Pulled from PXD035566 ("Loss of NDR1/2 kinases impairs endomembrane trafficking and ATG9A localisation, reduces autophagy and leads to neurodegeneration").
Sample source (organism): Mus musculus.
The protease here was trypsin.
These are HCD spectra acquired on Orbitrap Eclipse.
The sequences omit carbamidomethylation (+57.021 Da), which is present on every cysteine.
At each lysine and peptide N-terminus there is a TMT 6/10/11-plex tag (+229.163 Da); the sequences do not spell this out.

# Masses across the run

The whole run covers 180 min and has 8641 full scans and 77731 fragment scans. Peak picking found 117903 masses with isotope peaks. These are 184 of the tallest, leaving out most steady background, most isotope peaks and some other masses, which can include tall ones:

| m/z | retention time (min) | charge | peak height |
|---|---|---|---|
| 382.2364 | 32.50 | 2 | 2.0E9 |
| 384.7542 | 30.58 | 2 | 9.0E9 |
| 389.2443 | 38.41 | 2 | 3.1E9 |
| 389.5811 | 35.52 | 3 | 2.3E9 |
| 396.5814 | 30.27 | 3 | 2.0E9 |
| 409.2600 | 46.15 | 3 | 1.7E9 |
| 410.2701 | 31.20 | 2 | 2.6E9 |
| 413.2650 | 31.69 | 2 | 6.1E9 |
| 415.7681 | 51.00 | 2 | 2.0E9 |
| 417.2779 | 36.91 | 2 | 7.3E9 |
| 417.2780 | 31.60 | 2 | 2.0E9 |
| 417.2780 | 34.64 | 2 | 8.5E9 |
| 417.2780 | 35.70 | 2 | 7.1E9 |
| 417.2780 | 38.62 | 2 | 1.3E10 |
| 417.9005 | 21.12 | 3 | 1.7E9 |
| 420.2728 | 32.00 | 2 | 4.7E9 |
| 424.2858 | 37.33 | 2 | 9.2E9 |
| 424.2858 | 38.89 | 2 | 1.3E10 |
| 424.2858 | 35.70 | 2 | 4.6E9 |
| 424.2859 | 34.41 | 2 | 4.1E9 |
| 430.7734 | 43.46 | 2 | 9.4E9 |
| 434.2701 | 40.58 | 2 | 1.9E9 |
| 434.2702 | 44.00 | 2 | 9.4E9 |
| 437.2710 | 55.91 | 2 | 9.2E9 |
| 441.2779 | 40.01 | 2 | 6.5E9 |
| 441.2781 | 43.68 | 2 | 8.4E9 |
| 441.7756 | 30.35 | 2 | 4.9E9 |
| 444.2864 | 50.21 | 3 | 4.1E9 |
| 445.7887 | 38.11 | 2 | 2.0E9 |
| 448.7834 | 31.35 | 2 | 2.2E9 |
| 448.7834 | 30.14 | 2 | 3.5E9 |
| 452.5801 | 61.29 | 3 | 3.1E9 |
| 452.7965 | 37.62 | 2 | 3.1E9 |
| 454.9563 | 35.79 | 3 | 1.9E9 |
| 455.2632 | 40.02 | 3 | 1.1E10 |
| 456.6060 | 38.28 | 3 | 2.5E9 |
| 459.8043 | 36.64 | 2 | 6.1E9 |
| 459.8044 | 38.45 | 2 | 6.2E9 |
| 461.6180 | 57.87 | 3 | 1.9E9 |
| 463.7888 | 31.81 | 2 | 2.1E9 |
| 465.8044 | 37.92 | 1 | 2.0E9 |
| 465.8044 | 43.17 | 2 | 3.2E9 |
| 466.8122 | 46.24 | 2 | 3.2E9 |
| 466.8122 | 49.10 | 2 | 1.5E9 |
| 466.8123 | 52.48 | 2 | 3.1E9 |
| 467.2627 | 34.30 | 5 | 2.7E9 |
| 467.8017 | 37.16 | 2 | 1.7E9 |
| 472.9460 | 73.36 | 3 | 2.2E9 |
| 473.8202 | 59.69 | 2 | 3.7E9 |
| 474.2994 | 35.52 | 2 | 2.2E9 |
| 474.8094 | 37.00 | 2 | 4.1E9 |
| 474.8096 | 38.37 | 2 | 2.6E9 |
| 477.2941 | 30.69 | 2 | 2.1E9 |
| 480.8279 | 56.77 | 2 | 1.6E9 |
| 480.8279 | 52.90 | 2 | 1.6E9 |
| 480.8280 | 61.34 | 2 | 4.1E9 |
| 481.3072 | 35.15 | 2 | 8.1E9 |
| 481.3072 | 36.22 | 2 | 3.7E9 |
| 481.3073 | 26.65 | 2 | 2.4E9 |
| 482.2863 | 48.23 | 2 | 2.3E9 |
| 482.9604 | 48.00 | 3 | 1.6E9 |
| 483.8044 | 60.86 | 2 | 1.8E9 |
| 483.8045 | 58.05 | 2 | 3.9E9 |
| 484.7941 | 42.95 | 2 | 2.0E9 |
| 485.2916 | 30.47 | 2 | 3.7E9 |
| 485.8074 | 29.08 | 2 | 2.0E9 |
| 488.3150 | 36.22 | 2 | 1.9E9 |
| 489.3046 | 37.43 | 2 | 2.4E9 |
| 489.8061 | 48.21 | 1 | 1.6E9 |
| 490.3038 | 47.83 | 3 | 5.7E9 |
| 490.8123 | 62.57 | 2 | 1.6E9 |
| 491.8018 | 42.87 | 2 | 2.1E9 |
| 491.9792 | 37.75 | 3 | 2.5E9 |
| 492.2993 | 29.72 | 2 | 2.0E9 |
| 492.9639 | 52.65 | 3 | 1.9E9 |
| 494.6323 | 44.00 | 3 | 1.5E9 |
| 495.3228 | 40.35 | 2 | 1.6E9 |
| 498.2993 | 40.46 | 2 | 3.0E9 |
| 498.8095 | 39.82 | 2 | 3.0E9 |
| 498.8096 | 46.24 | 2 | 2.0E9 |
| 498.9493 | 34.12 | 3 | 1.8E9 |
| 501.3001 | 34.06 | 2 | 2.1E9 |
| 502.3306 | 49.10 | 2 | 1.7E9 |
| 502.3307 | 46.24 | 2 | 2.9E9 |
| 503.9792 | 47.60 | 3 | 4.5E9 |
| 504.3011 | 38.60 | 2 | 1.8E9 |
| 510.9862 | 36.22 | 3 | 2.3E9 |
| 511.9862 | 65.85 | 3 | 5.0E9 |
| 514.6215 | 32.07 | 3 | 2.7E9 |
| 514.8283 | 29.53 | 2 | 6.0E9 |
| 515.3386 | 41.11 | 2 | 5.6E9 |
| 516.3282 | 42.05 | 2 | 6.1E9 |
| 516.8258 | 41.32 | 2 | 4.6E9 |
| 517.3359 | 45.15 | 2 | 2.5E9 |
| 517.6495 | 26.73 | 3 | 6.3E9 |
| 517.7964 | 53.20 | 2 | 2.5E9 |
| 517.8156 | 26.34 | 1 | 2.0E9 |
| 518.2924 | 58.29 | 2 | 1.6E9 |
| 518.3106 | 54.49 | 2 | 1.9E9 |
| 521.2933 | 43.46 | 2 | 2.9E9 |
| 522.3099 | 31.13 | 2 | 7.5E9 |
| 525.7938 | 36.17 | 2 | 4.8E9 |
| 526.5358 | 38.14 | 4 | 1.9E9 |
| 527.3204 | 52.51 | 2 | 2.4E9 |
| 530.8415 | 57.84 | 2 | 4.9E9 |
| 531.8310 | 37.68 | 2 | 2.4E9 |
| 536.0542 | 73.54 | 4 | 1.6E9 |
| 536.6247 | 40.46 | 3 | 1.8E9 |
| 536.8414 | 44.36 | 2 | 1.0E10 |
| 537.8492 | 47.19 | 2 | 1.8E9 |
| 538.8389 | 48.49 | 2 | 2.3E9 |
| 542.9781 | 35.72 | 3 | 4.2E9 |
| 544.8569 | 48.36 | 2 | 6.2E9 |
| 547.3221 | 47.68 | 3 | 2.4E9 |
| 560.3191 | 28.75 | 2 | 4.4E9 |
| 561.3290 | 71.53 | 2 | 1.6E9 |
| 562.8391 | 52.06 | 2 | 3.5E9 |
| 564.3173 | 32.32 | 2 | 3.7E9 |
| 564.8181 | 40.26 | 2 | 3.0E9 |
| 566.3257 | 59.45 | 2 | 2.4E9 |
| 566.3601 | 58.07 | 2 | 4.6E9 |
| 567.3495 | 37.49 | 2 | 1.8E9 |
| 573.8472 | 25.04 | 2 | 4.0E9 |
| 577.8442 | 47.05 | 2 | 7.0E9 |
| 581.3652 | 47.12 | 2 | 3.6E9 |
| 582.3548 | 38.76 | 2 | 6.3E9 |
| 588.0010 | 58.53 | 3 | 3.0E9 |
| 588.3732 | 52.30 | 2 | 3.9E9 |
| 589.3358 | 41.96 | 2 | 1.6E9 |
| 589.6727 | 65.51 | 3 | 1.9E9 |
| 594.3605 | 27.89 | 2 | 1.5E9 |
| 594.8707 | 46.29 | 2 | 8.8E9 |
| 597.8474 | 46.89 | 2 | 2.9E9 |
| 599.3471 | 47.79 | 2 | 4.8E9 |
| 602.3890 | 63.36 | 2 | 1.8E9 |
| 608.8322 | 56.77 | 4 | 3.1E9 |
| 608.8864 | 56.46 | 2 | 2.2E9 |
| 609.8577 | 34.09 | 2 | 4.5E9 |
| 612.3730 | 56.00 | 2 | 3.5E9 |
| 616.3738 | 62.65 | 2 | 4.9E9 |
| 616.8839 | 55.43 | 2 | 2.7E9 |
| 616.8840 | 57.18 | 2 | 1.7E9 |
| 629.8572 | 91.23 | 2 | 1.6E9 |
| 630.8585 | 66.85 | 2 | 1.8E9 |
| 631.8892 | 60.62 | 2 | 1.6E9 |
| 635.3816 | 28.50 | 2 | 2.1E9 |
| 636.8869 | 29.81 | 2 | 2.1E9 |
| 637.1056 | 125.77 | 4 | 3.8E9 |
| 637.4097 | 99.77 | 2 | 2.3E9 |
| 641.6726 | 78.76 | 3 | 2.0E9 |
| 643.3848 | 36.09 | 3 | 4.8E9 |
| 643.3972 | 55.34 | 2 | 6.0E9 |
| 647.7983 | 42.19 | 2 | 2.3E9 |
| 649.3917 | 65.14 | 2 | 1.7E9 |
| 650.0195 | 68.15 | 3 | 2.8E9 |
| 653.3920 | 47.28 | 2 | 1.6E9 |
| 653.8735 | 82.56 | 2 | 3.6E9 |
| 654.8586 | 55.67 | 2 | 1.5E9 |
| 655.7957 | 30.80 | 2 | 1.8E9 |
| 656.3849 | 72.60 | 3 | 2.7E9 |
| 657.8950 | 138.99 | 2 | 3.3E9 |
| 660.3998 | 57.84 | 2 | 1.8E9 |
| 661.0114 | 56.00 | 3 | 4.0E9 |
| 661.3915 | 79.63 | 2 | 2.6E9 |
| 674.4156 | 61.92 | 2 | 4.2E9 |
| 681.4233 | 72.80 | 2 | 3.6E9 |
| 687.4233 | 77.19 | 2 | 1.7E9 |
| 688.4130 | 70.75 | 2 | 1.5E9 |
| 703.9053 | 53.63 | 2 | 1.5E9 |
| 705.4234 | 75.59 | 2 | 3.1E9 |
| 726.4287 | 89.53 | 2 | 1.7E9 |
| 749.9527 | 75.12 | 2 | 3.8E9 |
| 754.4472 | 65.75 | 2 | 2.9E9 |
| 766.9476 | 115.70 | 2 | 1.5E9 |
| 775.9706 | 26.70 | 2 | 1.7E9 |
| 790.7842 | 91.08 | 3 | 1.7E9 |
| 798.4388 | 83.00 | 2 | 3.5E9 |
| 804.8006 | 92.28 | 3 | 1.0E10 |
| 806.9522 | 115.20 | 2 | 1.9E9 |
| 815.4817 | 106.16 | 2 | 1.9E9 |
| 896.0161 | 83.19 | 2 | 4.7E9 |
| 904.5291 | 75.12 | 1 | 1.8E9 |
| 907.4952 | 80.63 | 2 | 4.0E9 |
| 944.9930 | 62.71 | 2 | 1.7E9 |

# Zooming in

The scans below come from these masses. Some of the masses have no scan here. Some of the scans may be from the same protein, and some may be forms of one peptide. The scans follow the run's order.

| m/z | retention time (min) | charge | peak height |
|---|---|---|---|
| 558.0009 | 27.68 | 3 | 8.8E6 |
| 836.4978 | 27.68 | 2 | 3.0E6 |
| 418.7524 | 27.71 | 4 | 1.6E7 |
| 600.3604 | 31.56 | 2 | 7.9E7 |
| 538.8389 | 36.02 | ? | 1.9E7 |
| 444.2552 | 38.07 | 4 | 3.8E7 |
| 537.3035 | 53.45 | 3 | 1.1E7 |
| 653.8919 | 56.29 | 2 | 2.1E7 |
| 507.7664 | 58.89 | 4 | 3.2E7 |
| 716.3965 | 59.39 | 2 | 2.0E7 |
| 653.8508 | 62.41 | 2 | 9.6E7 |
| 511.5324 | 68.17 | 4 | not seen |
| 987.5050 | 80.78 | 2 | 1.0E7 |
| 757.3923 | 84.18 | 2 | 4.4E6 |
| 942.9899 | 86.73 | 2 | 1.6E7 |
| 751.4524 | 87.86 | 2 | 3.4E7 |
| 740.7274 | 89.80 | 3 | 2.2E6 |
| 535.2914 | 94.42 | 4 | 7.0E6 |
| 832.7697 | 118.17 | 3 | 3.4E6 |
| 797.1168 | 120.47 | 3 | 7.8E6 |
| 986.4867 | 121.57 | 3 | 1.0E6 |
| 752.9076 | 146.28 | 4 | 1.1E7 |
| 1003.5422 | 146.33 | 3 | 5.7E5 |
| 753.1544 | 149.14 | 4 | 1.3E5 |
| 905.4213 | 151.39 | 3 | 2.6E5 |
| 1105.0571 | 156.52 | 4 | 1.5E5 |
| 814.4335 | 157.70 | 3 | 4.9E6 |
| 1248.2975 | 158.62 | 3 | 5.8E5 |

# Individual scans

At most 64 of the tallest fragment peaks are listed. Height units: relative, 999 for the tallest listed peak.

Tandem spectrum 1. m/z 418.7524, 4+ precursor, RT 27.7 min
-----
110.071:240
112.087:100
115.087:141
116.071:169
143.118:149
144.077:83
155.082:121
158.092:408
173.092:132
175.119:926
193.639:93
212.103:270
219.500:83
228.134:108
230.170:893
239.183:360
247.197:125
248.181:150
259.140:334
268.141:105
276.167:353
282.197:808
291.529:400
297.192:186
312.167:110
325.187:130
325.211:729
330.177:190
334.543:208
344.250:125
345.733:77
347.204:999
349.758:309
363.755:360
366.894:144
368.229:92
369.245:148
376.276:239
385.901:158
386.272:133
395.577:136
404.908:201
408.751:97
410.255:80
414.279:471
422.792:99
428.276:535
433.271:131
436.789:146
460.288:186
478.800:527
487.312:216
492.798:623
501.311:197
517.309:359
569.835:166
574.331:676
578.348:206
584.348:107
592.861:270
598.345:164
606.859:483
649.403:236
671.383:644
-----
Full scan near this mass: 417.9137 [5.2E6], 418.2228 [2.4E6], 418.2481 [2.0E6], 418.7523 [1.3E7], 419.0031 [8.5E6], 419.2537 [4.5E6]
Fragment matches: {"y1": 175.12, "y2": 276.17, "y3": 347.20, "y4": 460.29, "y5": 517.31, "y6": 574.33, "y7": 671.38, "b1": 386.27, "b1 2+": 193.64, "b3 2+": 436.79, "b3 3+": 291.53, "b4 2+": 501.31, "b4 3+": 334.54, "b5 3+": 366.89, "b6 2+": 578.35, "b6 3+": 385.90, "b7 2+": 606.86, "b7 3+": 404.91, "y1-NH3": 158.09, "y2-NH3": 259.14, "y3-NH3": 330.18, "b2-NH3 2+": 363.76, "b3-NH3 2+": 428.28, "b4-NH3 2+": 492.80, "b6-NH3 2+": 569.84, "b7-NH3 2+": 598.35, "internal PG": 155.08, "internal AT": 173.09, "internal PGG": 212.10, "internal GGL": 228.13, "internal PGGL": 325.19, "imm. R-NH3": 112.09, "cleaved tag": 230.17}
Ranked matches:
  RKEEPGGLATR (near certain, 99%)

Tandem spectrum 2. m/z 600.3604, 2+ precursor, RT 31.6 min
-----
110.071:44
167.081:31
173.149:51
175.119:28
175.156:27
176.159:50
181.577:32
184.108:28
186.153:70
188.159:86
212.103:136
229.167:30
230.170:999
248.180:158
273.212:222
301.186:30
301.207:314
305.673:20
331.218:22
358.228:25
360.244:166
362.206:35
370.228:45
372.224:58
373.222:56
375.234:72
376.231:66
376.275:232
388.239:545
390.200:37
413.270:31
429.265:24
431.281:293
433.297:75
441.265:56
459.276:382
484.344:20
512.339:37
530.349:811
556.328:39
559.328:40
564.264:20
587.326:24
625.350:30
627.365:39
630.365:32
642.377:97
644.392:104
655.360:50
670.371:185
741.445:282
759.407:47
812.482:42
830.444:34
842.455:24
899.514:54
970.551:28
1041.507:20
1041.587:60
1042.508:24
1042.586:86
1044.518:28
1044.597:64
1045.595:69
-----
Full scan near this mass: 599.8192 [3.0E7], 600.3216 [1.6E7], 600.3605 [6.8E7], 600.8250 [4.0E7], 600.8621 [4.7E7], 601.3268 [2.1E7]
Fragment matches: {"y1": 376.28, "y2": 433.30, "y3": 530.35, "y4": 644.39, "y5": 741.45, "y6": 812.48, "y7": 899.51, "b1": 301.21, "b2": 388.24, "b3": 459.28, "b4": 556.33, "b5": 670.37, "y3-H2O": 512.34, "y4-NH3": 627.37, "b2-H2O": 370.23, "b3-H2O": 441.27, "a1": 273.21, "a2": 360.24, "a3": 431.28, "a5": 642.38, "internal PN-CO": 184.11, "internal PN": 212.10, "cleaved tag": 230.17}
Ranked matches:
  ASAPNPGK (near certain, 99%)

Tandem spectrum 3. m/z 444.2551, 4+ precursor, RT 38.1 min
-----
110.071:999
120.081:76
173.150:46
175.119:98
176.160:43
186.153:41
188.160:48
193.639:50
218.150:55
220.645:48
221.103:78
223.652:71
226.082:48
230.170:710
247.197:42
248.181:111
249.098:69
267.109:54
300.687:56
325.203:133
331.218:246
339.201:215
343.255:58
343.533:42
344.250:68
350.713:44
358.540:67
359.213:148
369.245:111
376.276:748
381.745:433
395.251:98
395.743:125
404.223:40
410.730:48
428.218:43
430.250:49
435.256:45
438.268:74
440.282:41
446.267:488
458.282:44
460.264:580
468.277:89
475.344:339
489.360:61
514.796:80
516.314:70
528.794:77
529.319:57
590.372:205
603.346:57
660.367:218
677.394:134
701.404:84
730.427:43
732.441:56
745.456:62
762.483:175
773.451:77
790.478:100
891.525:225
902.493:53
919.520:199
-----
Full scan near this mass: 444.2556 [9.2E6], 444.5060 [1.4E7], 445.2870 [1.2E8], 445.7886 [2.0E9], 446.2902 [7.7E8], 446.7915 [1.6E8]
Fragment matches: {"y1": 376.28, "y2": 475.34, "y3": 590.37, "b1 2+": 193.64, "b4": 677.39, "b4 2+": 339.20, "b5": 790.48, "b5 2+": 395.74, "b6": 919.52, "b6 2+": 460.26, "b7 2+": 528.79, "y4-NH3": 701.40, "y4-H2O 2+": 350.71, "b2-NH3": 516.31, "b3-NH3": 603.35, "b4-NH3": 660.37, "b5-NH3": 773.45, "b6-NH3": 902.49, "a5": 762.48, "a6": 891.53, "internal EH-H2O": 249.10, "internal EH": 267.11, "imm. H": 110.07, "imm. F": 120.08, "cleaved tag": 230.17}
Ranked matches:
  RFSGIEHQDVK (near certain, 99%)

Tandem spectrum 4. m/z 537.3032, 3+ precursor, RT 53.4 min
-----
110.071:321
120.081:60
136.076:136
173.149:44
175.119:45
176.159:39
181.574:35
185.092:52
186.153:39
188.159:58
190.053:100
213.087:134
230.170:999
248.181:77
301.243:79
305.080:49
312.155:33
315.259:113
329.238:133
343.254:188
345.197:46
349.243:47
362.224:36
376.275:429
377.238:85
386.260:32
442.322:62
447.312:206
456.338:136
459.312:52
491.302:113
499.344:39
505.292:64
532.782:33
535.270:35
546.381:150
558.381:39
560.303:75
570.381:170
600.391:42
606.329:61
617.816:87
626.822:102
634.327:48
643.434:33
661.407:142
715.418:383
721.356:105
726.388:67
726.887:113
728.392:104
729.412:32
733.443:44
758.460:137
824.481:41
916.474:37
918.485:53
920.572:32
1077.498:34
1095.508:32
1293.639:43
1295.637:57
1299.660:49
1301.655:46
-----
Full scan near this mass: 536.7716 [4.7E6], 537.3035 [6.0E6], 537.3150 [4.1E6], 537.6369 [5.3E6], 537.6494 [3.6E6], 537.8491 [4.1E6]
Fragment matches: {"y1": 376.28, "y2": 491.30, "y3": 606.33, "y4": 721.36, "y8 2+": 634.33, "b1": 343.25, "b2": 456.34, "b3": 570.38, "b4": 733.44, "b7 2+": 560.30, "b8 2+": 617.82, "a1": 315.26, "imm. Y": 136.08, "cleaved tag": 230.17}
Ranked matches:
  IINYRDDDK (near certain, 99%)

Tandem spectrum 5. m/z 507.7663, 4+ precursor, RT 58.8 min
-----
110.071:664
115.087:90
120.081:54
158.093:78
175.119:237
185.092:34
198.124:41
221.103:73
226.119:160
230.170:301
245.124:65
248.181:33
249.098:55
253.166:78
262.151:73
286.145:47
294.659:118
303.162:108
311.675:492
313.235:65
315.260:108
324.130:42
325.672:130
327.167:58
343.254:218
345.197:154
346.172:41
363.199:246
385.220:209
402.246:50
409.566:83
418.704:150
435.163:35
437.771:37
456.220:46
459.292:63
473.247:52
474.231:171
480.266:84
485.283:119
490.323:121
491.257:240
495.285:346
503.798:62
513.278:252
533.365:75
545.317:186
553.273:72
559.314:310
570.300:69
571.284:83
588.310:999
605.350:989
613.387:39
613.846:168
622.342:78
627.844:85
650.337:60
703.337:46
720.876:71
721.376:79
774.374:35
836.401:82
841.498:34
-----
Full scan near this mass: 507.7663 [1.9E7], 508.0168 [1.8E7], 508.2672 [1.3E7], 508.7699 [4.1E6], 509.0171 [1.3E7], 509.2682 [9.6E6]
Fragment matches: {"y1": 175.12, "y2": 262.15, "y3": 363.20, "y4": 491.26, "y5": 588.31, "y5 2+": 294.66, "y6": 703.34, "y7": 774.37, "y8 2+": 456.22, "b1": 343.25, "b2": 490.32, "b3": 605.35, "b5 2+": 437.77, "b6 2+": 495.29, "b7 2+": 559.31, "b8 2+": 627.84, "b10 2+": 720.88, "y1-NH3": 158.09, "y2-NH3": 245.12, "y3-NH3": 346.17, "y4-H2O": 473.25, "y4-NH3": 474.23, "y5-H2O": 570.30, "y5-NH3": 571.28, "y5-NH3 2+": 286.15, "a1": 315.26, "internal PQ-CO": 198.12, "internal PQ": 226.12, "internal HAD": 324.13, "internal PQT": 327.17, "internal DLR": 385.22, "internal LRDQ": 513.28, "imm. H": 110.07, "imm. F": 120.08, "cleaved tag": 230.17, "b10 2+ 13C": 721.38}
Ranked matches:
  LFDLRDQHADPQTSR (near certain, 99%)

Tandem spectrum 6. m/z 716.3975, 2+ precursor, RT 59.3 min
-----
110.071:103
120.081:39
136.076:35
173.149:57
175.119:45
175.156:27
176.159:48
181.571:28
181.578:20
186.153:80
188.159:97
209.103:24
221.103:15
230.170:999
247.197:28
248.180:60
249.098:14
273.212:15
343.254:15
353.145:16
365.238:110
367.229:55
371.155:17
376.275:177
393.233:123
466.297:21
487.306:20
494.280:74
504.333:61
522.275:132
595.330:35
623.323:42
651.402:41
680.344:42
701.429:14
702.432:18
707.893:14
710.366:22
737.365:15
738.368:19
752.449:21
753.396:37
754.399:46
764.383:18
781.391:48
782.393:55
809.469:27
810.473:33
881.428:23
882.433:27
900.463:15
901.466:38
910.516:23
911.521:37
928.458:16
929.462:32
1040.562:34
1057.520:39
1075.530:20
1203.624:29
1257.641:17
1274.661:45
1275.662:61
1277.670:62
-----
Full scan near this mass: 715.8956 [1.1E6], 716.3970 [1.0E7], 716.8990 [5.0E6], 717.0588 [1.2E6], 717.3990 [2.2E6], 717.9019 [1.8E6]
Fragment matches: {"y1": 376.28, "y2": 504.33, "y3": 651.40, "y4": 752.45, "y5": 809.47, "y6": 910.52, "b1": 393.23, "b2": 522.28, "b3": 623.32, "b4": 680.34, "b5": 781.39, "b6": 928.46, "y2-NH3": 487.31, "a1": 365.24, "a2": 494.28, "a3": 595.33, "a5": 753.40, "a6": 900.46, "imm. F": 120.08, "imm. Y": 136.08, "cleaved tag": 230.17}
Ranked matches:
  YETGTFQK (near certain, 99%)

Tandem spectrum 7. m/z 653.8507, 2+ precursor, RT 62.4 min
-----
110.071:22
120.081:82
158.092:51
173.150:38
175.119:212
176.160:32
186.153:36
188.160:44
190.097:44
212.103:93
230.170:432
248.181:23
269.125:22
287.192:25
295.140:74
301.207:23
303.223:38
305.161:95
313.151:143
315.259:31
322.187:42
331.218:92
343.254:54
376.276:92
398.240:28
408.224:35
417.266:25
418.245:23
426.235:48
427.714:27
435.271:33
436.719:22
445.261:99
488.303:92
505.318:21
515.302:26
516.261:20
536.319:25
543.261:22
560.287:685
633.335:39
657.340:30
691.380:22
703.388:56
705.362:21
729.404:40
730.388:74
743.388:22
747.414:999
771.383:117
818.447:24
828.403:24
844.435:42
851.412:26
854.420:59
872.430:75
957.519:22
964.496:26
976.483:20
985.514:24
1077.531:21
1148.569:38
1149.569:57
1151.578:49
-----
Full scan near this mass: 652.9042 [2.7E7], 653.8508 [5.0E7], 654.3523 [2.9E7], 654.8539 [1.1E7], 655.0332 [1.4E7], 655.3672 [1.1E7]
Fragment matches: {"y1": 175.12, "y2": 322.19, "y3": 435.27, "y4": 536.32, "y6": 747.41, "y8": 976.48, "b1": 331.22, "b2": 445.26, "b3": 560.29, "b4": 657.34, "b5": 771.38, "b6": 872.43, "b7": 985.51, "y1-NH3": 158.09, "y2-NH3": 305.16, "y3-NH3": 418.25, "y5-NH3": 633.34, "y6-H2O": 729.40, "y6-NH3": 730.39, "y7-H2O": 844.44, "b3-NH3": 543.26, "b6-H2O": 854.42, "a1": 303.22, "a2": 417.27, "a5": 743.39, "a7": 957.52, "internal PN": 212.10, "internal PNT-H2O": 295.14, "internal PNT": 313.15, "internal PNTL": 426.24, "imm. F": 120.08, "cleaved tag": 230.17}
Ranked matches:
  TNDPNTLFR (near certain, 99%)

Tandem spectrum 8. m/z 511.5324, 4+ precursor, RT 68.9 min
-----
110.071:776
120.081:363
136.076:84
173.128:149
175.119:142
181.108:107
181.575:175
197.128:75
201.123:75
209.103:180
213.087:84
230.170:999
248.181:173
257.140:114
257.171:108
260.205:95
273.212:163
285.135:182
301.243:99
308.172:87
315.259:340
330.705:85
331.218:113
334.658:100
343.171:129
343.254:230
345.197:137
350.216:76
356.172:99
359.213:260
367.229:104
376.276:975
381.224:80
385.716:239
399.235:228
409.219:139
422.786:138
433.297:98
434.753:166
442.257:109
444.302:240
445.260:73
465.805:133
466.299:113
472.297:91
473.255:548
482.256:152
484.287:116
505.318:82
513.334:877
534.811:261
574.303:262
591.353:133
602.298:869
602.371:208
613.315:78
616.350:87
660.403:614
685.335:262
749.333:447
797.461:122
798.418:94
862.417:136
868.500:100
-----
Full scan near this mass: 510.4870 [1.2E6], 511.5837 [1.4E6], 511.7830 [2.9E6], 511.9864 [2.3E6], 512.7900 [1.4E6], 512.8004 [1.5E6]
Fragment matches: {"y1": 376.28, "y2": 513.33, "y2 2+": 257.17, "y3": 660.40, "y3 2+": 330.71, "y4": 797.46, "y4 2+": 399.24, "y5": 868.50, "y5 2+": 434.75, "y6 2+": 484.29, "y7 2+": 534.81, "y8 2+": 591.35, "b1": 359.21, "b2": 473.26, "b3": 602.30, "b4": 749.33, "b5": 862.42, "b4-CH4SO": 685.34, "b5-CH4SO": 798.42, "a1": 331.22, "a2": 445.26, "a3": 574.30, "internal TV-CO": 173.13, "internal AH-CO": 181.11, "internal TV": 201.12, "internal AH": 209.10, "internal HF-CO": 257.14, "internal HF": 285.14, "internal VAH": 308.17, "internal AHF": 356.17, "internal TVAH": 409.22, "imm. H": 110.07, "imm. F": 120.08, "cleaved tag": 230.17}
Ranked matches:
  ENEM[Oxidation]LITVAHFHK (near certain, 99%)

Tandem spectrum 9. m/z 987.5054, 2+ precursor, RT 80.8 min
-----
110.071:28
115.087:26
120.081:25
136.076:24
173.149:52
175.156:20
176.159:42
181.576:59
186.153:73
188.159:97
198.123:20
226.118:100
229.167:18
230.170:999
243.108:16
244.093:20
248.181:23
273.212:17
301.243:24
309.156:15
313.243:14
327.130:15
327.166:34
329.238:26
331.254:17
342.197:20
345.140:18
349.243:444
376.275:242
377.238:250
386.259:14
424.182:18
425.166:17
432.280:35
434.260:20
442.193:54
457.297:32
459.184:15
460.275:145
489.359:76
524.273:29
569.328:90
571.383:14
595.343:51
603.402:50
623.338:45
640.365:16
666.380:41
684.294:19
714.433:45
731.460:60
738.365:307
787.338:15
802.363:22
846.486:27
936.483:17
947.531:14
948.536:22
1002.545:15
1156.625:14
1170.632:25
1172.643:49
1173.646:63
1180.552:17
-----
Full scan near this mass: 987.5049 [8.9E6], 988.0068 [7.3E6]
Fragment matches: {"y1": 376.28, "y2": 489.36, "y3": 603.40, "y4": 731.46, "y5": 846.49, "y6": 947.53, "y8": 1172.64, "b1": 377.24, "b2": 524.27, "b4": 802.36, "y4-NH3": 714.43, "b2-CH4SO": 460.28, "b3-CH4SO": 623.34, "b4-CH4SO": 738.37, "a1": 349.24, "internal PQT-H2O": 309.16, "internal QTD-H2O": 327.13, "internal PQT": 327.17, "internal QTD": 345.14, "internal DPQT": 442.19, "internal TDQN": 459.18, "internal PQTDQN": 684.29, "imm. F": 120.08, "imm. Y": 136.08, "cleaved tag": 230.17, "y8 13C": 1173.65}
Ranked matches:
  FM[Oxidation]YDPQTDQNIK (near certain, 99%)

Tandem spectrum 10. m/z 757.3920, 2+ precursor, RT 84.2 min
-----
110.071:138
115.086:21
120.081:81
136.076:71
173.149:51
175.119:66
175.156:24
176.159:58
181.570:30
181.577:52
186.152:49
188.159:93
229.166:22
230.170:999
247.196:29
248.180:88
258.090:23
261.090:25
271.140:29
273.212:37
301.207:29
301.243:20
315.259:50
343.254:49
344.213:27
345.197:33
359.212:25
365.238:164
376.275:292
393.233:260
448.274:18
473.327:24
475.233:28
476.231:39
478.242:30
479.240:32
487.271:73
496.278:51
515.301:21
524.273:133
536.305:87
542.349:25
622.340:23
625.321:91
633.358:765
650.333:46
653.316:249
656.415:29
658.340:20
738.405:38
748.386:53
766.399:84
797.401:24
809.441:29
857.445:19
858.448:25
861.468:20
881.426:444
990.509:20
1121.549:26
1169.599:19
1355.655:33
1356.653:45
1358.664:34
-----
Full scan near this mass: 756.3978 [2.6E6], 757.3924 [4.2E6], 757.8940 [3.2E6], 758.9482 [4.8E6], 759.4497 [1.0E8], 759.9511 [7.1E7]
Fragment matches: {"y1": 376.28, "y2": 536.31, "y3": 633.36, "y4": 748.39, "y5": 861.47, "y6": 990.51, "y7": 1121.55, "b1": 393.23, "b2": 524.27, "b3": 653.32, "b4": 766.40, "b5": 881.43, "a1": 365.24, "a2": 496.28, "a3": 625.32, "a4": 738.41, "internal PC": 258.09, "internal ME": 261.09, "imm. Y": 136.08, "cleaved tag": 230.17}
Ranked matches:
  YMELDPCK (near certain, 99%)

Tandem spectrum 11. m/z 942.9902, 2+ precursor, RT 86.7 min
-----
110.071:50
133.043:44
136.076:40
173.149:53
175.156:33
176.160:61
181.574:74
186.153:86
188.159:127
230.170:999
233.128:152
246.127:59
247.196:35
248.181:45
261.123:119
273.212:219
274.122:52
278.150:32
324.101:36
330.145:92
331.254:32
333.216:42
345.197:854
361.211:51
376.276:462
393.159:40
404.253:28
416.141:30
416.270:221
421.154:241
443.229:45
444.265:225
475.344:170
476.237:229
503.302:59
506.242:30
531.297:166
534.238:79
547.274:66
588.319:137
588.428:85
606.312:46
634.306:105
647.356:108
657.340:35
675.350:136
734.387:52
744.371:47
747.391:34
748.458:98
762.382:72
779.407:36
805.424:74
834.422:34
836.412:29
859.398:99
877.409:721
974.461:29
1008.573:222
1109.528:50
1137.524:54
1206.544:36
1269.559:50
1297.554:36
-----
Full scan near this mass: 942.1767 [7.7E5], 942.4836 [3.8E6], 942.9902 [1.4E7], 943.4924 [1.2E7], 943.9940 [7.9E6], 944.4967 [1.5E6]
Fragment matches: {"y1": 376.28, "y2": 475.34, "y3": 588.43, "y4": 748.46, "y6": 1008.57, "b1": 345.20, "b2": 444.27, "b3": 531.30, "b4": 588.32, "b5": 675.35, "b6": 762.38, "b7": 877.41, "b8": 974.46, "b9": 1137.52, "b10": 1297.55, "b5-H2O": 657.34, "b6-H2O": 744.37, "b7-H2O": 859.40, "a2": 416.27, "a3": 503.30, "a5": 647.36, "a6": 734.39, "a9": 1109.53, "a10": 1269.56, "internal PY-CO": 233.13, "internal CL-CO": 246.13, "internal PY": 261.12, "internal CL": 274.12, "internal YC": 324.10, "internal PYC": 421.15, "internal PYCL": 534.24, "imm. C(cam)": 133.04, "imm. Y": 136.08, "cleaved tag": 230.17}
Ranked matches:
  DVSGSSDPYCLVK (near certain, 99%)
Probably mixed in: MDASLSTLGNCEK/2 at m/z 942.48, with b2 476.24, b3 547.27, b4 634.31, b5 747.39, b6 834.42, y5 836.41

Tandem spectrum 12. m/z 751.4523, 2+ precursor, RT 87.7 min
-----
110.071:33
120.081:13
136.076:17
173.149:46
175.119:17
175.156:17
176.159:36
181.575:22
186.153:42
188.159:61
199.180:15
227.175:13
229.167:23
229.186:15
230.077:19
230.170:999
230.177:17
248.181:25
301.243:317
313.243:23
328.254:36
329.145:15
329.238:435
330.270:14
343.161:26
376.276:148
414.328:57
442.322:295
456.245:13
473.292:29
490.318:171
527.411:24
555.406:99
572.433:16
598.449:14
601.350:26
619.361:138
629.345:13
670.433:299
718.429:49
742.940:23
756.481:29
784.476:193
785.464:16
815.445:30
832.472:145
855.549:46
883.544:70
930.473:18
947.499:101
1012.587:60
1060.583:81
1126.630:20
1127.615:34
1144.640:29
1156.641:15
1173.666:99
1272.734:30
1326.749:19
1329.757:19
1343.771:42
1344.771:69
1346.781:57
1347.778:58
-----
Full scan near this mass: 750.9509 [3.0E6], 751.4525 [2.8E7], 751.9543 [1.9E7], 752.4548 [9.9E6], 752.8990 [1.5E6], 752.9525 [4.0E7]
Fragment matches: {"y1": 376.28, "y2": 490.32, "y3": 619.36, "y4": 718.43, "y5": 832.47, "y6": 947.50, "y7": 1060.58, "y8": 1173.67, "b1": 329.24, "b2": 442.32, "b3": 555.41, "b4": 670.43, "b5": 784.48, "b6": 883.54, "b7": 1012.59, "b8": 1126.63, "y2-NH3": 473.29, "y3-H2O": 601.35, "y5-NH3": 815.45, "y6-NH3": 930.47, "y8-NH3": 1156.64, "a1": 301.24, "a2": 414.33, "a3": 527.41, "a5": 756.48, "a6": 855.55, "prec-NH3 2+": 742.94, "internal LL-CO": 199.18, "internal LL": 227.18, "internal DN": 230.08, "internal DNV": 329.15, "internal LDN": 343.16, "internal LLDN": 456.25, "cleaved tag": 230.17}
Ranked matches:
  VLLDNVENK (near certain, 99%)

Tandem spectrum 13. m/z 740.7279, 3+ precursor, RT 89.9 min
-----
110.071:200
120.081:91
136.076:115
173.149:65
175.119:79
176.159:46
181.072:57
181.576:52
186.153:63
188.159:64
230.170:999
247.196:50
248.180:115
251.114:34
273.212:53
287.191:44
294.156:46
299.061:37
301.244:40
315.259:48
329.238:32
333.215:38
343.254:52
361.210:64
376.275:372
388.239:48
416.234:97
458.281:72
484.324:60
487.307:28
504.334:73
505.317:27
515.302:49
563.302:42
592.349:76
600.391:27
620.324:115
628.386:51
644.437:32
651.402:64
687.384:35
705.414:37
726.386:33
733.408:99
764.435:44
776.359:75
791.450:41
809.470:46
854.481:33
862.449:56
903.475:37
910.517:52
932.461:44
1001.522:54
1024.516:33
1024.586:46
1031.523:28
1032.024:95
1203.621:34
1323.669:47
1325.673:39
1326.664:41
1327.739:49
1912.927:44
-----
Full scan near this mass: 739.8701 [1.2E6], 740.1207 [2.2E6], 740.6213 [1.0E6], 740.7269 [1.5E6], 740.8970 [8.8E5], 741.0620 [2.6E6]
Compared with scan 6, the neutral mass is about 788.38 Da heavier. The peaks in common include scan 6's y1, y2, y3, y5 and y6.
Fragment matches: {"y1": 376.28, "y2": 504.33, "y3": 651.40, "y5": 809.47, "y6": 910.52, "b1": 287.19, "b2": 416.23, "b3": 563.30, "b4": 620.32, "b5": 733.41, "b6": 862.45, "y2-NH3": 487.31, "b7-NH3": 1001.52, "a2": 388.24, "a5": 705.41, "imm. F": 120.08, "imm. Y": 136.08, "cleaved tag": 230.17}
Ranked matches:
  GEFGLERYETGTFQK (near certain, 99%)

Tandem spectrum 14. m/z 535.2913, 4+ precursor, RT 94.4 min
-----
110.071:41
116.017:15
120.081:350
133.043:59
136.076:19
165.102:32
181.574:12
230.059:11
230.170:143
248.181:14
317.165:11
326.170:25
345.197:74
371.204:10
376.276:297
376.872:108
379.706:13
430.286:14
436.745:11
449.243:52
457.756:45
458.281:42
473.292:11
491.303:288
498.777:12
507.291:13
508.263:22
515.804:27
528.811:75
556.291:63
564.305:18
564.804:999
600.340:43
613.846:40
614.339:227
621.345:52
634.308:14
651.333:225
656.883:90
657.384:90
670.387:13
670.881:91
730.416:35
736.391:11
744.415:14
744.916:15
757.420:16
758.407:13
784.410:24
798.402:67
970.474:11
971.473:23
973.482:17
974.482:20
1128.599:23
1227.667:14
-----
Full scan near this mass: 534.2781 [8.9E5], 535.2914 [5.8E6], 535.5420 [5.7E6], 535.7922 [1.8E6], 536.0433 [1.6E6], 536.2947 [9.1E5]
Fragment matches: {"y1": 376.28, "y2": 491.30, "y3": 651.33, "y3 2+": 326.17, "y4": 798.40, "b1": 345.20, "b2": 458.28, "b3": 621.35, "b4": 758.41, "b4 2+": 379.71, "b5 2+": 457.76, "b6 2+": 507.29, "b7": 1128.60, "b7 2+": 564.80, "b7 3+": 376.87, "b8": 1227.67, "b8 2+": 614.34, "b9 2+": 670.88, "b10 2+": 744.42, "y2-H2O": 473.29, "y3-NH3": 634.31, "y3-H2O 2+": 317.17, "b5-NH3 2+": 449.24, "b6-NH3 2+": 498.78, "b7-NH3 2+": 556.29, "a2": 430.29, "internal RVD": 371.20, "internal HRVD": 508.26, "imm. H": 110.07, "imm. F": 120.08, "imm. C(cam)": 133.04, "imm. Y": 136.08, "cleaved tag": 230.17, "b10 2+ 13C": 744.92}
Ranked matches:
  DLYHRVDVIFCDK (near certain, 99%)

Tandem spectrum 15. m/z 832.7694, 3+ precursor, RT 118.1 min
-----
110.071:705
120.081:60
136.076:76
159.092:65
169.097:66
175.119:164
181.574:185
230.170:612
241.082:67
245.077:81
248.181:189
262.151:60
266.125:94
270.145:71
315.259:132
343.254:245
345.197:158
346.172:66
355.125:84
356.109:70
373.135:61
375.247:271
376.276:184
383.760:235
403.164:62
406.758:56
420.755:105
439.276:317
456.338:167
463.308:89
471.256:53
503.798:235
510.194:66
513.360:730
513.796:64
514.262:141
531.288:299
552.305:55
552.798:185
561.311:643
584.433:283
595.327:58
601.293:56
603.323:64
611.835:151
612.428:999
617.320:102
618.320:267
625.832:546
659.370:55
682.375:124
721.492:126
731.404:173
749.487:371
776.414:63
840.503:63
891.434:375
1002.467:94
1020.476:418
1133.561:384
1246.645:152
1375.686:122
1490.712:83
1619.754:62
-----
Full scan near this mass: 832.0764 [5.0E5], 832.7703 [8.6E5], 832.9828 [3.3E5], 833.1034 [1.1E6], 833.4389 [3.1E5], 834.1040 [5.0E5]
Fragment matches: {"y1": 175.12, "y2": 262.15, "y5": 531.29, "y6": 618.32, "y7": 731.40, "y8": 891.43, "y9": 1020.48, "y10": 1133.56, "y11": 1246.65, "y12": 1375.69, "y13": 1490.71, "y14": 1619.75, "b1": 343.25, "b2": 456.34, "b3": 513.36, "b4": 612.43, "b5": 749.49, "b5 2+": 375.25, "b6 2+": 439.28, "b7 2+": 503.80, "b8 2+": 561.31, "b9 2+": 625.83, "b10 2+": 682.38, "y3-NH3": 346.17, "y5-NH3": 514.26, "y6-NH3": 601.29, "y9-H2O": 1002.47, "b8-H2O 2+": 552.31, "b8-NH3 2+": 552.80, "b9-NH3 2+": 617.32, "a1": 315.26, "a4": 584.43, "a5": 721.49, "internal PA": 169.10, "internal ED": 245.08, "internal HQ": 266.13, "internal PAT": 270.15, "internal QED-H2O": 355.13, "internal QED": 373.14, "internal LEC": 403.16, "internal HQED": 510.19, "imm. H": 110.07, "cleaved tag": 230.17}
Ranked matches:
  IIGVHQEDELLECLSPATSR (near certain, 99%)

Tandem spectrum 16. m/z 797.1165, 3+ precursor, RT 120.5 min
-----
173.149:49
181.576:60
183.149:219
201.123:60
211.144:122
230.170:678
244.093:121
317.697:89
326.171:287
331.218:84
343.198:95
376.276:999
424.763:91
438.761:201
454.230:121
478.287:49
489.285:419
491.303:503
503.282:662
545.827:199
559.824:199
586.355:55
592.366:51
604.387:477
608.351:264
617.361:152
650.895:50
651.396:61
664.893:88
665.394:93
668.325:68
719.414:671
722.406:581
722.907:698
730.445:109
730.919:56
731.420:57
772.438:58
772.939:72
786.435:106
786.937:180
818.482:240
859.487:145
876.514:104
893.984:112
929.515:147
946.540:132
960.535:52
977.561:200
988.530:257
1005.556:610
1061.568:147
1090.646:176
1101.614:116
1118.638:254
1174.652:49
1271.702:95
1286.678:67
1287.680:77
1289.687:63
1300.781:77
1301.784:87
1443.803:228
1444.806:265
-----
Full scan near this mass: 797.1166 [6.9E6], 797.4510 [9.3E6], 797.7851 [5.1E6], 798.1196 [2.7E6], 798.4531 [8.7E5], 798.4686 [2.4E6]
Fragment matches: {"y1": 376.28, "y2": 491.30, "y3": 604.39, "y4": 719.41, "y5": 818.48, "y6": 946.54, "y7": 1061.57, "y8": 1174.65, "y9": 1271.70, "b1": 331.22, "b2": 478.29, "b3 2+": 317.70, "b5": 876.51, "b5 2+": 438.76, "b6": 1005.56, "b6 2+": 503.28, "b7": 1118.64, "b7 2+": 559.82, "b8 2+": 608.35, "b9 2+": 664.89, "b10": 1443.80, "b10 2+": 722.41, "b11 2+": 786.44, "y6-NH3": 929.52, "b3-NH3": 617.36, "b4-NH3": 730.45, "b5-NH3": 859.49, "b6-NH3": 988.53, "b7-NH3": 1101.61, "a6": 977.56, "a7": 1090.65, "internal IP-CO": 183.15, "internal IP": 211.14, "internal DQ": 244.09, "internal PLD": 326.17, "internal PLDQ": 454.23, "internal PLDQVD": 668.33, "cleaved tag": 230.17, "b9 2+ 13C": 665.39, "b10 2+ 13C": 722.91, "b11 2+ 13C": 786.94, "b10 13C": 1444.81}
Ranked matches:
  TFRIEEIPLDQVDIDK (near certain, 99%)

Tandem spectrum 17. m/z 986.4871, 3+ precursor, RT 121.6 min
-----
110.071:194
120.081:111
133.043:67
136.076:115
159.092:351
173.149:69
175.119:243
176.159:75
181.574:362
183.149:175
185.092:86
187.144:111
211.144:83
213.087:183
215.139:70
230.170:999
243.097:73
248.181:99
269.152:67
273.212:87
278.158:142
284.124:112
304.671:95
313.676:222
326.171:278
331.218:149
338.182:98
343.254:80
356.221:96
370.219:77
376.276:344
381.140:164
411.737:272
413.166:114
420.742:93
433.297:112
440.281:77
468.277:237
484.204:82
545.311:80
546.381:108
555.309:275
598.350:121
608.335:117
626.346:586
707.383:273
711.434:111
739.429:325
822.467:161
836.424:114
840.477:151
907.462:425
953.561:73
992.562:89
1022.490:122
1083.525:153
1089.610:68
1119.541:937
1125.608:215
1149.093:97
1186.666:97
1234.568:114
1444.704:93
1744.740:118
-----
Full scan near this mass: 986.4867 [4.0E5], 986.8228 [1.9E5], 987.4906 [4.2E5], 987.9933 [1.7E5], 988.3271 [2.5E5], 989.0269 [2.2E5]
Fragment matches: {"y1": 175.12, "y2": 338.18, "y6": 707.38, "y7": 836.42, "y8": 907.46, "y9": 1022.49, "y10": 1119.54, "y11": 1234.57, "y13": 1444.70, "b1": 331.22, "b2": 468.28, "b3": 555.31, "b3 2+": 278.16, "b4": 626.35, "b4 2+": 313.68, "b5": 739.43, "b5 2+": 370.22, "b6": 840.48, "b6 2+": 420.74, "b7": 953.56, "b9": 1125.61, "b3-H2O 2+": 269.15, "b4-H2O": 608.34, "b4-H2O 2+": 304.67, "b6-H2O": 822.47, "b6-H2O 2+": 411.74, "a2": 440.28, "a4": 598.35, "a5": 711.43, "internal PL-CO": 183.15, "internal DP-CO": 185.09, "internal IT-CO": 187.14, "internal PL": 211.14, "internal DP": 213.09, "internal IT": 215.14, "internal PDA": 284.12, "internal DPL": 326.17, "internal PDAE": 413.17, "internal PDAEA": 484.20, "imm. H": 110.07, "imm. Y": 136.08, "imm. W": 159.09, "cleaved tag": 230.17}
Ranked matches:
  THSAITLGDWSDPLDPDAEAQAVYR (near certain, 99%)

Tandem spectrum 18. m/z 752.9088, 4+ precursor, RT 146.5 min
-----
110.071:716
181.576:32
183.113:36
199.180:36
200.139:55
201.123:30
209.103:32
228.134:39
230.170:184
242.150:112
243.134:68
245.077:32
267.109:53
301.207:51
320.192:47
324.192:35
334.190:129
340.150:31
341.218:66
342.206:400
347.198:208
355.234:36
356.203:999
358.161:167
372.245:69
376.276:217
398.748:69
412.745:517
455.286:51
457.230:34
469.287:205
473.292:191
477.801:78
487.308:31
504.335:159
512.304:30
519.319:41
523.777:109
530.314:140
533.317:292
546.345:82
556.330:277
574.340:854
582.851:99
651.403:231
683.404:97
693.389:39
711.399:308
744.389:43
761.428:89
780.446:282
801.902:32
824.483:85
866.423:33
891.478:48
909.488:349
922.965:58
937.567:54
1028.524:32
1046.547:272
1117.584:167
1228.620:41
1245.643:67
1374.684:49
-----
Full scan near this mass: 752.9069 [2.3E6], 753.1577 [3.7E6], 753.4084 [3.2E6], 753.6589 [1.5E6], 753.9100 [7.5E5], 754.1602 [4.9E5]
Fragment matches: {"y1": 376.28, "y2": 504.34, "y3": 651.40, "y4": 780.45, "y5": 909.49, "y6": 1046.55, "y6 2+": 523.78, "y7": 1117.58, "y8": 1245.64, "y9": 1374.68, "y10 2+": 744.39, "y11 2+": 801.90, "y12 2+": 866.42, "y13 2+": 922.97, "b1": 301.21, "b2": 372.25, "b3": 473.29, "b4": 574.34, "b5": 711.40, "b5 2+": 356.20, "b6": 824.48, "b6 2+": 412.75, "b7": 937.57, "b7 2+": 469.29, "b8 2+": 533.32, "b9 2+": 582.85, "b12 2+": 761.43, "y2-NH3": 487.31, "y5-H2O": 891.48, "y8-NH3": 1228.62, "b3-H2O": 455.29, "b4-H2O": 556.33, "b5-H2O": 693.39, "b5-H2O 2+": 347.20, "a4": 546.35, "a5": 683.40, "internal QV-CO": 200.14, "internal AH": 209.10, "internal QV": 228.13, "internal LQ": 242.15, "internal LE": 243.13, "internal ED": 245.08, "internal HE": 267.11, "internal VLE-H2O": 324.19, "internal LED-H2O": 340.15, "internal LQV": 341.22, "internal VLE": 342.21, "internal LLQ": 355.23, "internal LED": 358.16, "internal VLED": 457.23, "imm. H": 110.07, "cleaved tag": 230.17}
Ranked matches:
  AATTHLLQVLEDLEQAHEEFQK (near certain, 99%)

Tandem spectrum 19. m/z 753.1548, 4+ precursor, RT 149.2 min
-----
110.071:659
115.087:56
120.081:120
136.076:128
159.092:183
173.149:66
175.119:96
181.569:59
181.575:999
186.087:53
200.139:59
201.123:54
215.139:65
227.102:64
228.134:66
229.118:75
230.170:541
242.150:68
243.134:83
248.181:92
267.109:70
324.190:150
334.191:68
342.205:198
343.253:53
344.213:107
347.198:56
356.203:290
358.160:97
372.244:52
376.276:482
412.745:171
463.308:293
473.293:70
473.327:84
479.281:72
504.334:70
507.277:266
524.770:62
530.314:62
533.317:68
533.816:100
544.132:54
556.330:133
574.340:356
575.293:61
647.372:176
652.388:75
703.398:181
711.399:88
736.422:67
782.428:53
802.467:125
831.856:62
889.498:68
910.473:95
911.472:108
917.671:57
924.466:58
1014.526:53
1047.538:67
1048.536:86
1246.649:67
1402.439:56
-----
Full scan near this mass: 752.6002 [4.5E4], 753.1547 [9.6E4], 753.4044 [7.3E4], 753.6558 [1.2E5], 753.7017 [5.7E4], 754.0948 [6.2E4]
Relative to scan 18, this peptide measures about 0.98 Da heavier. Shared peaks include that scan's b2, b3, b4, b5, b5 2+, b6 2+, b8 2+ and y1. Moved by the same mass: scan 18's y3 to 652.39, y5 to 910.47, y6 to 1047.54.
Fragment matches: {"y1": 376.28, "y3": 652.39, "y5": 910.47, "y6": 1047.54, "b2": 372.24, "b3": 473.29, "b4": 574.34, "b5": 711.40, "b5 2+": 356.20, "b6 2+": 412.75, "b8 2+": 533.32, "b4-H2O": 556.33, "b5-H2O 2+": 347.20, "internal VLE-H2O": 324.19, "internal VLE": 342.21, "internal LED": 358.16, "imm. H": 110.07, "imm. F": 120.08, "cleaved tag": 230.17, "y5 13C": 911.47, "y6 13C": 1048.54}
Ranked matches:
  AATTHLLQVLEDLEQAHEEFQ[Deamidated]K (likely, 75%)

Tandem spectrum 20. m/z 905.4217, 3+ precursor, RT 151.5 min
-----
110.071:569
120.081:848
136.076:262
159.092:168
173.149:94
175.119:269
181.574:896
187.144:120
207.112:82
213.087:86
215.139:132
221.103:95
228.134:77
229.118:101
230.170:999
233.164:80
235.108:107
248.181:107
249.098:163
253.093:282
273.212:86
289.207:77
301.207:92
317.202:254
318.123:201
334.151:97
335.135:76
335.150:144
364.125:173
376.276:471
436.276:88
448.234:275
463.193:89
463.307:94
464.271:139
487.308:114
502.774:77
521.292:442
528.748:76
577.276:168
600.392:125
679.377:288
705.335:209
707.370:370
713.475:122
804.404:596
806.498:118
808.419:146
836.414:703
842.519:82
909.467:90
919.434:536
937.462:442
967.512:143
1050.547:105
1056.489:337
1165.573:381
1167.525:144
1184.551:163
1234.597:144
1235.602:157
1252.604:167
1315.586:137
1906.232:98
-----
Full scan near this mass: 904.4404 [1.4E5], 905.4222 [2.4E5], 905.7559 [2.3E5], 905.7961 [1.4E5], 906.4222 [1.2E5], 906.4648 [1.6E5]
Fragment matches: {"y1": 175.12, "y2": 335.15, "y3": 448.23, "y4": 577.28, "y5": 705.34, "y6": 804.40, "y7": 919.43, "y8": 1056.49, "y8 2+": 528.75, "y9": 1184.55, "y10": 1315.59, "b1": 317.20, "b2": 464.27, "b3": 521.29, "b4": 707.37, "b5": 836.41, "b6": 937.46, "b7": 1050.55, "b8": 1165.57, "b9": 1252.60, "y2-NH3": 318.12, "y9-NH3": 1167.53, "b9-H2O": 1234.60, "a1": 289.21, "a2": 436.28, "a4": 679.38, "a5": 808.42, "a6": 909.47, "internal TL-CO": 187.14, "internal SF-CO": 207.11, "internal TL": 215.14, "internal VQ": 228.13, "internal LD": 229.12, "internal SF": 235.11, "internal HD": 253.09, "imm. H": 110.07, "imm. F": 120.08, "imm. W": 159.09, "cleaved tag": 230.17, "b9-H2O 13C": 1235.60}
Ranked matches:
  SFGWETLDSFMQHDVQELCR (near certain, 99%)

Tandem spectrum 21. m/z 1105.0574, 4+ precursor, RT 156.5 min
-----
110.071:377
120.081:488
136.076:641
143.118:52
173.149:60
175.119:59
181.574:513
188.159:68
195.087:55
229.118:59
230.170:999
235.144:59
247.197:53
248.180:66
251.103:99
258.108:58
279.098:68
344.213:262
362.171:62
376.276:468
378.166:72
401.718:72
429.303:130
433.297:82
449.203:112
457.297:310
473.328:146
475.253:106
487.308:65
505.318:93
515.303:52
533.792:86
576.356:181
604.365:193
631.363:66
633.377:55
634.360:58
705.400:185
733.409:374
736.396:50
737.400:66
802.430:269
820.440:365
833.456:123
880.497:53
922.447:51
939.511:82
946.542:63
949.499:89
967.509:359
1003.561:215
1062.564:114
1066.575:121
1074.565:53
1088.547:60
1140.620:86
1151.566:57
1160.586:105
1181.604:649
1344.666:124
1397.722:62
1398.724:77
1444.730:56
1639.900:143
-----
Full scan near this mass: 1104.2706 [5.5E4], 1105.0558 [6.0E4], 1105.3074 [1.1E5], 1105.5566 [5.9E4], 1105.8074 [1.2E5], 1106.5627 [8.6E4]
Fragment matches: {"y1": 376.28, "y2": 505.32, "y3": 576.36, "y4": 705.40, "y5": 833.46, "y6": 946.54, "y7": 1003.56, "y8": 1140.62, "y11": 1397.72, "b1": 344.21, "b2": 457.30, "b3": 604.37, "b4": 733.41, "b5": 820.44, "b6": 967.51, "b7": 1066.58, "b8": 1181.60, "b9": 1344.67, "y2-H2O": 487.31, "y17-NH3 2+": 1151.57, "b5-H2O": 802.43, "b6-H2O": 949.50, "b21-NH3 2+": 1444.73, "a2": 429.30, "a6": 939.51, "internal HG": 195.09, "internal VE": 229.12, "internal DY-CO": 251.10, "internal EQ": 258.11, "internal DY": 279.10, "internal FVD": 362.17, "internal VDY": 378.17, "internal SFVD": 449.20, "imm. H": 110.07, "imm. F": 120.08, "imm. Y": 136.08, "cleaved tag": 230.17, "y11 13C": 1398.72}
Ranked matches:
  NIFESFVDYVAVEQLDGDNKYDAGEHGLQEAEK (near certain, 99%)

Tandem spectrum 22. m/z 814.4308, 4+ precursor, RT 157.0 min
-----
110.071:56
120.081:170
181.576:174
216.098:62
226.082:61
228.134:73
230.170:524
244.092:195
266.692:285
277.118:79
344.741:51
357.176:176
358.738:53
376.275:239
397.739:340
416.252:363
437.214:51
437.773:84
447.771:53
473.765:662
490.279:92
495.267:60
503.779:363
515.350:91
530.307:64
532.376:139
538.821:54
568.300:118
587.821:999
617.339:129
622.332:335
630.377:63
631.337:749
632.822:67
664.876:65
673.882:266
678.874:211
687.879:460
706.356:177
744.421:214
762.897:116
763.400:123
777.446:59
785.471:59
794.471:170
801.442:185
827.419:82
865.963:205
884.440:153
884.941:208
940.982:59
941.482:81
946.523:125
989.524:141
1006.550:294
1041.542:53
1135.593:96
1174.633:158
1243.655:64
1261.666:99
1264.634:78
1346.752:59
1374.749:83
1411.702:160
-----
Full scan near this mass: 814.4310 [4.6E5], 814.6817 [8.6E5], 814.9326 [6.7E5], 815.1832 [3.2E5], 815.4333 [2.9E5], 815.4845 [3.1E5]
Fragment matches: {"y1": 376.28, "y2": 532.38, "y2 2+": 266.69, "y4": 794.47, "y4 2+": 397.74, "y6": 1006.55, "y6 2+": 503.78, "y7": 1135.59, "y7 2+": 568.30, "y8": 1264.63, "y8 2+": 632.82, "y9": 1411.70, "y9 2+": 706.36, "y10 2+": 762.90, "y11 2+": 827.42, "y12 2+": 884.44, "y13 2+": 940.98, "b2 2+": 358.74, "b3 2+": 416.25, "b4": 946.52, "b4 2+": 473.77, "b5 2+": 530.31, "b6": 1174.63, "b6 2+": 587.82, "b7": 1261.67, "b7 2+": 631.34, "b8": 1374.75, "b8 2+": 687.88, "b9 2+": 744.42, "b10 2+": 801.44, "b11 2+": 865.96, "y2-NH3": 515.35, "y3-NH3": 630.38, "y4-NH3": 777.45, "y6-NH3": 989.52, "y6-NH3 2+": 495.27, "b7-H2O": 1243.66, "b7-H2O 2+": 622.33, "b8-H2O 2+": 678.87, "a8": 1346.75, "internal NE-CO": 216.10, "internal NE-H2O": 226.08, "internal IN": 228.13, "internal NE": 244.09, "internal FE": 277.12, "internal INE": 357.18, "imm. F": 120.08, "cleaved tag": 230.17, "y10 2+ 13C": 763.40, "y12 2+ 13C": 884.94, "y13 2+ 13C": 941.48}
Ranked matches:
  KEDDLDSLINEIFEEPDFDRK (near certain, 99%)

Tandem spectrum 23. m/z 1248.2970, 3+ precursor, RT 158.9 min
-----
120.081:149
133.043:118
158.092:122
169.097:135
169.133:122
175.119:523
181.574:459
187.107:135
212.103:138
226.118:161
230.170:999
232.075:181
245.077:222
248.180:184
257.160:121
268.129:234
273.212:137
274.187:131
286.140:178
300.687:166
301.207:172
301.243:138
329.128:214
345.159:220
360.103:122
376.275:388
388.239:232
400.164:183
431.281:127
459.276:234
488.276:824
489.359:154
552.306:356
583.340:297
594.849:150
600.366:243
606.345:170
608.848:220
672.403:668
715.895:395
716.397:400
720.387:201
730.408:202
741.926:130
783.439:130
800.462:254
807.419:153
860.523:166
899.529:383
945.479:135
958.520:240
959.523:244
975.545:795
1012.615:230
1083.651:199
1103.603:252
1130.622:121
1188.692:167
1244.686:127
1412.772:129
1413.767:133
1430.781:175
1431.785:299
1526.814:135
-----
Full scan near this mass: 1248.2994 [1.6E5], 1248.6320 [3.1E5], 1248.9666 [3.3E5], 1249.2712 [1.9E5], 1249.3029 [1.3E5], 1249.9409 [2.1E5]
Fragment matches: {"y1": 175.12, "y2": 274.19, "y6": 672.40, "y7": 800.46, "y8": 899.53, "y9": 1012.62, "y10": 1083.65, "b3": 600.37, "b3 2+": 300.69, "b5": 860.52, "b6": 975.55, "b6 2+": 488.28, "b7": 1103.60, "b7 2+": 552.31, "b8 2+": 608.85, "b10": 1430.78, "b10 2+": 715.90, "y1-NH3": 158.09, "y2-NH3": 257.16, "y7-NH3": 783.44, "b3-NH3": 583.34, "b4-NH3": 730.41, "b6-NH3": 958.52, "b10-H2O": 1412.77, "b10-NH3": 1413.77, "a1": 301.24, "internal PA": 169.10, "internal GGP": 212.10, "internal QP": 226.12, "internal AC": 232.08, "internal DE": 245.08, "internal PST-H2O": 268.13, "internal PST": 286.14, "internal PAC": 329.13, "internal CAL": 345.16, "internal DED": 360.10, "internal PACA": 400.16, "imm. F": 120.08, "imm. C(cam)": 133.04, "cleaved tag": 230.17, "b10 2+ 13C": 716.40, "b6-NH3 13C": 959.52, "b10 13C": 1431.79}
Ranked matches:
  VRDFLDQLVDVDEDEEAGGPACALVQPSTIVR (very likely, 90%)

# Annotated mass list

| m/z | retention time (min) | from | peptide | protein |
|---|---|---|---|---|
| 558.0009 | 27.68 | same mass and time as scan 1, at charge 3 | RKEEPGGLATR | Rasal1 |
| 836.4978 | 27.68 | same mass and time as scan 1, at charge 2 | RKEEPGGLATR | Rasal1 |
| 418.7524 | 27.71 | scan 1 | RKEEPGGLATR | Rasal1 |
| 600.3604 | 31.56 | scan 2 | ASAPNPGK | Rasal1 |
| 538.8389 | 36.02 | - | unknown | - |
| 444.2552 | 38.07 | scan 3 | RFSGIEHQDVK | Rasal1 |
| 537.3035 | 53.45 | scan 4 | IINYRDDDK | Usp7 |
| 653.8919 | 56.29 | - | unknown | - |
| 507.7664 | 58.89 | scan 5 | LFDLRDQHADPQTSR | Rasal1 |
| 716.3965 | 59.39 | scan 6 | YETGTFQK | Dtymk |
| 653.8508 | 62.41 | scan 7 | TNDPNTLFR | Rasal1 |
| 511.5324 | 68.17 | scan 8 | ENEM[Oxidation]LITVAHFHK | Usp7 |
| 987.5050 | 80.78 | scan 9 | FM[Oxidation]YDPQTDQNIK | Usp7 |
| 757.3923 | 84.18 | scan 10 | YMELDPCK | Rasal1 |
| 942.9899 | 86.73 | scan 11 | DVSGSSDPYCLVK | Rasal1 |
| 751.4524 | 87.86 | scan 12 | VLLDNVENK | Usp7 |
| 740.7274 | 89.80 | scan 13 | GEFGLERYETGTFQK | Dtymk |
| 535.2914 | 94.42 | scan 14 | DLYHRVDVIFCDK | Usp7 |
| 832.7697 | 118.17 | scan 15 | IIGVHQEDELLECLSPATSR | Usp7 |
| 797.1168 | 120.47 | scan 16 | TFRIEEIPLDQVDIDK | Usp7 |
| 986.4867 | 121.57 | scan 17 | THSAITLGDWSDPLDPDAEAQAVYR | Rasal1 |
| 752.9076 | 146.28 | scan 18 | AATTHLLQVLEDLEQAHEEFQK | Rasal1 |
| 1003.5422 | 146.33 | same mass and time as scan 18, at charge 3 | AATTHLLQVLEDLEQAHEEFQK | Rasal1 |
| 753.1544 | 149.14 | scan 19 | AATTHLLQVLEDLEQAHEEFQ[Deamidated]K (uncertain) | Rasal1, if the peptide is right |
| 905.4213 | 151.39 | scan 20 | SFGWETLDSFMQHDVQELCR | Usp7 |
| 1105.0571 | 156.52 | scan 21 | NIFESFVDYVAVEQLDGDNKYDAGEHGLQEAEK | Usp7 |
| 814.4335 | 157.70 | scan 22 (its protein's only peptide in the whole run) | KEDDLDSLINEIFEEPDFDRK | Cfap418 (rests on one peptide) |
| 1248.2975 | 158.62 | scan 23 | VRDFLDQLVDVDEDEEAGGPACALVQPSTIVR | Rasal1 |

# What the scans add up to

- Scans 1, 2, 3, 5, 7, 10, 11, 17, 18 and 23: 10 peptides of RasGAP-activating-like protein 1 (Rasal1, Q9Z268). These scans cover residues 21-33, 333-341, 379-386, 450-460, 482-496, 537-568, 575-585, 670-677, 707-731 and 776-797 of its 799 residues. Scan 19 may belong here too.
- Scans 4, 8, 9, 12, 14, 15, 16, 20 and 21: 9 peptides of Ubiquitin carboxyl-terminal hydrolase 7 (Usp7, Q6A4J8). These scans cover residues 141-149, 283-311, 360-392, 410-421, 790-802 and 950-998 of its 1103 residues.
- Scans 6 and 13: 2 peptides of Thymidylate kinase (Dtymk, P97930). These scans cover residues 144-158 of its 212 residues.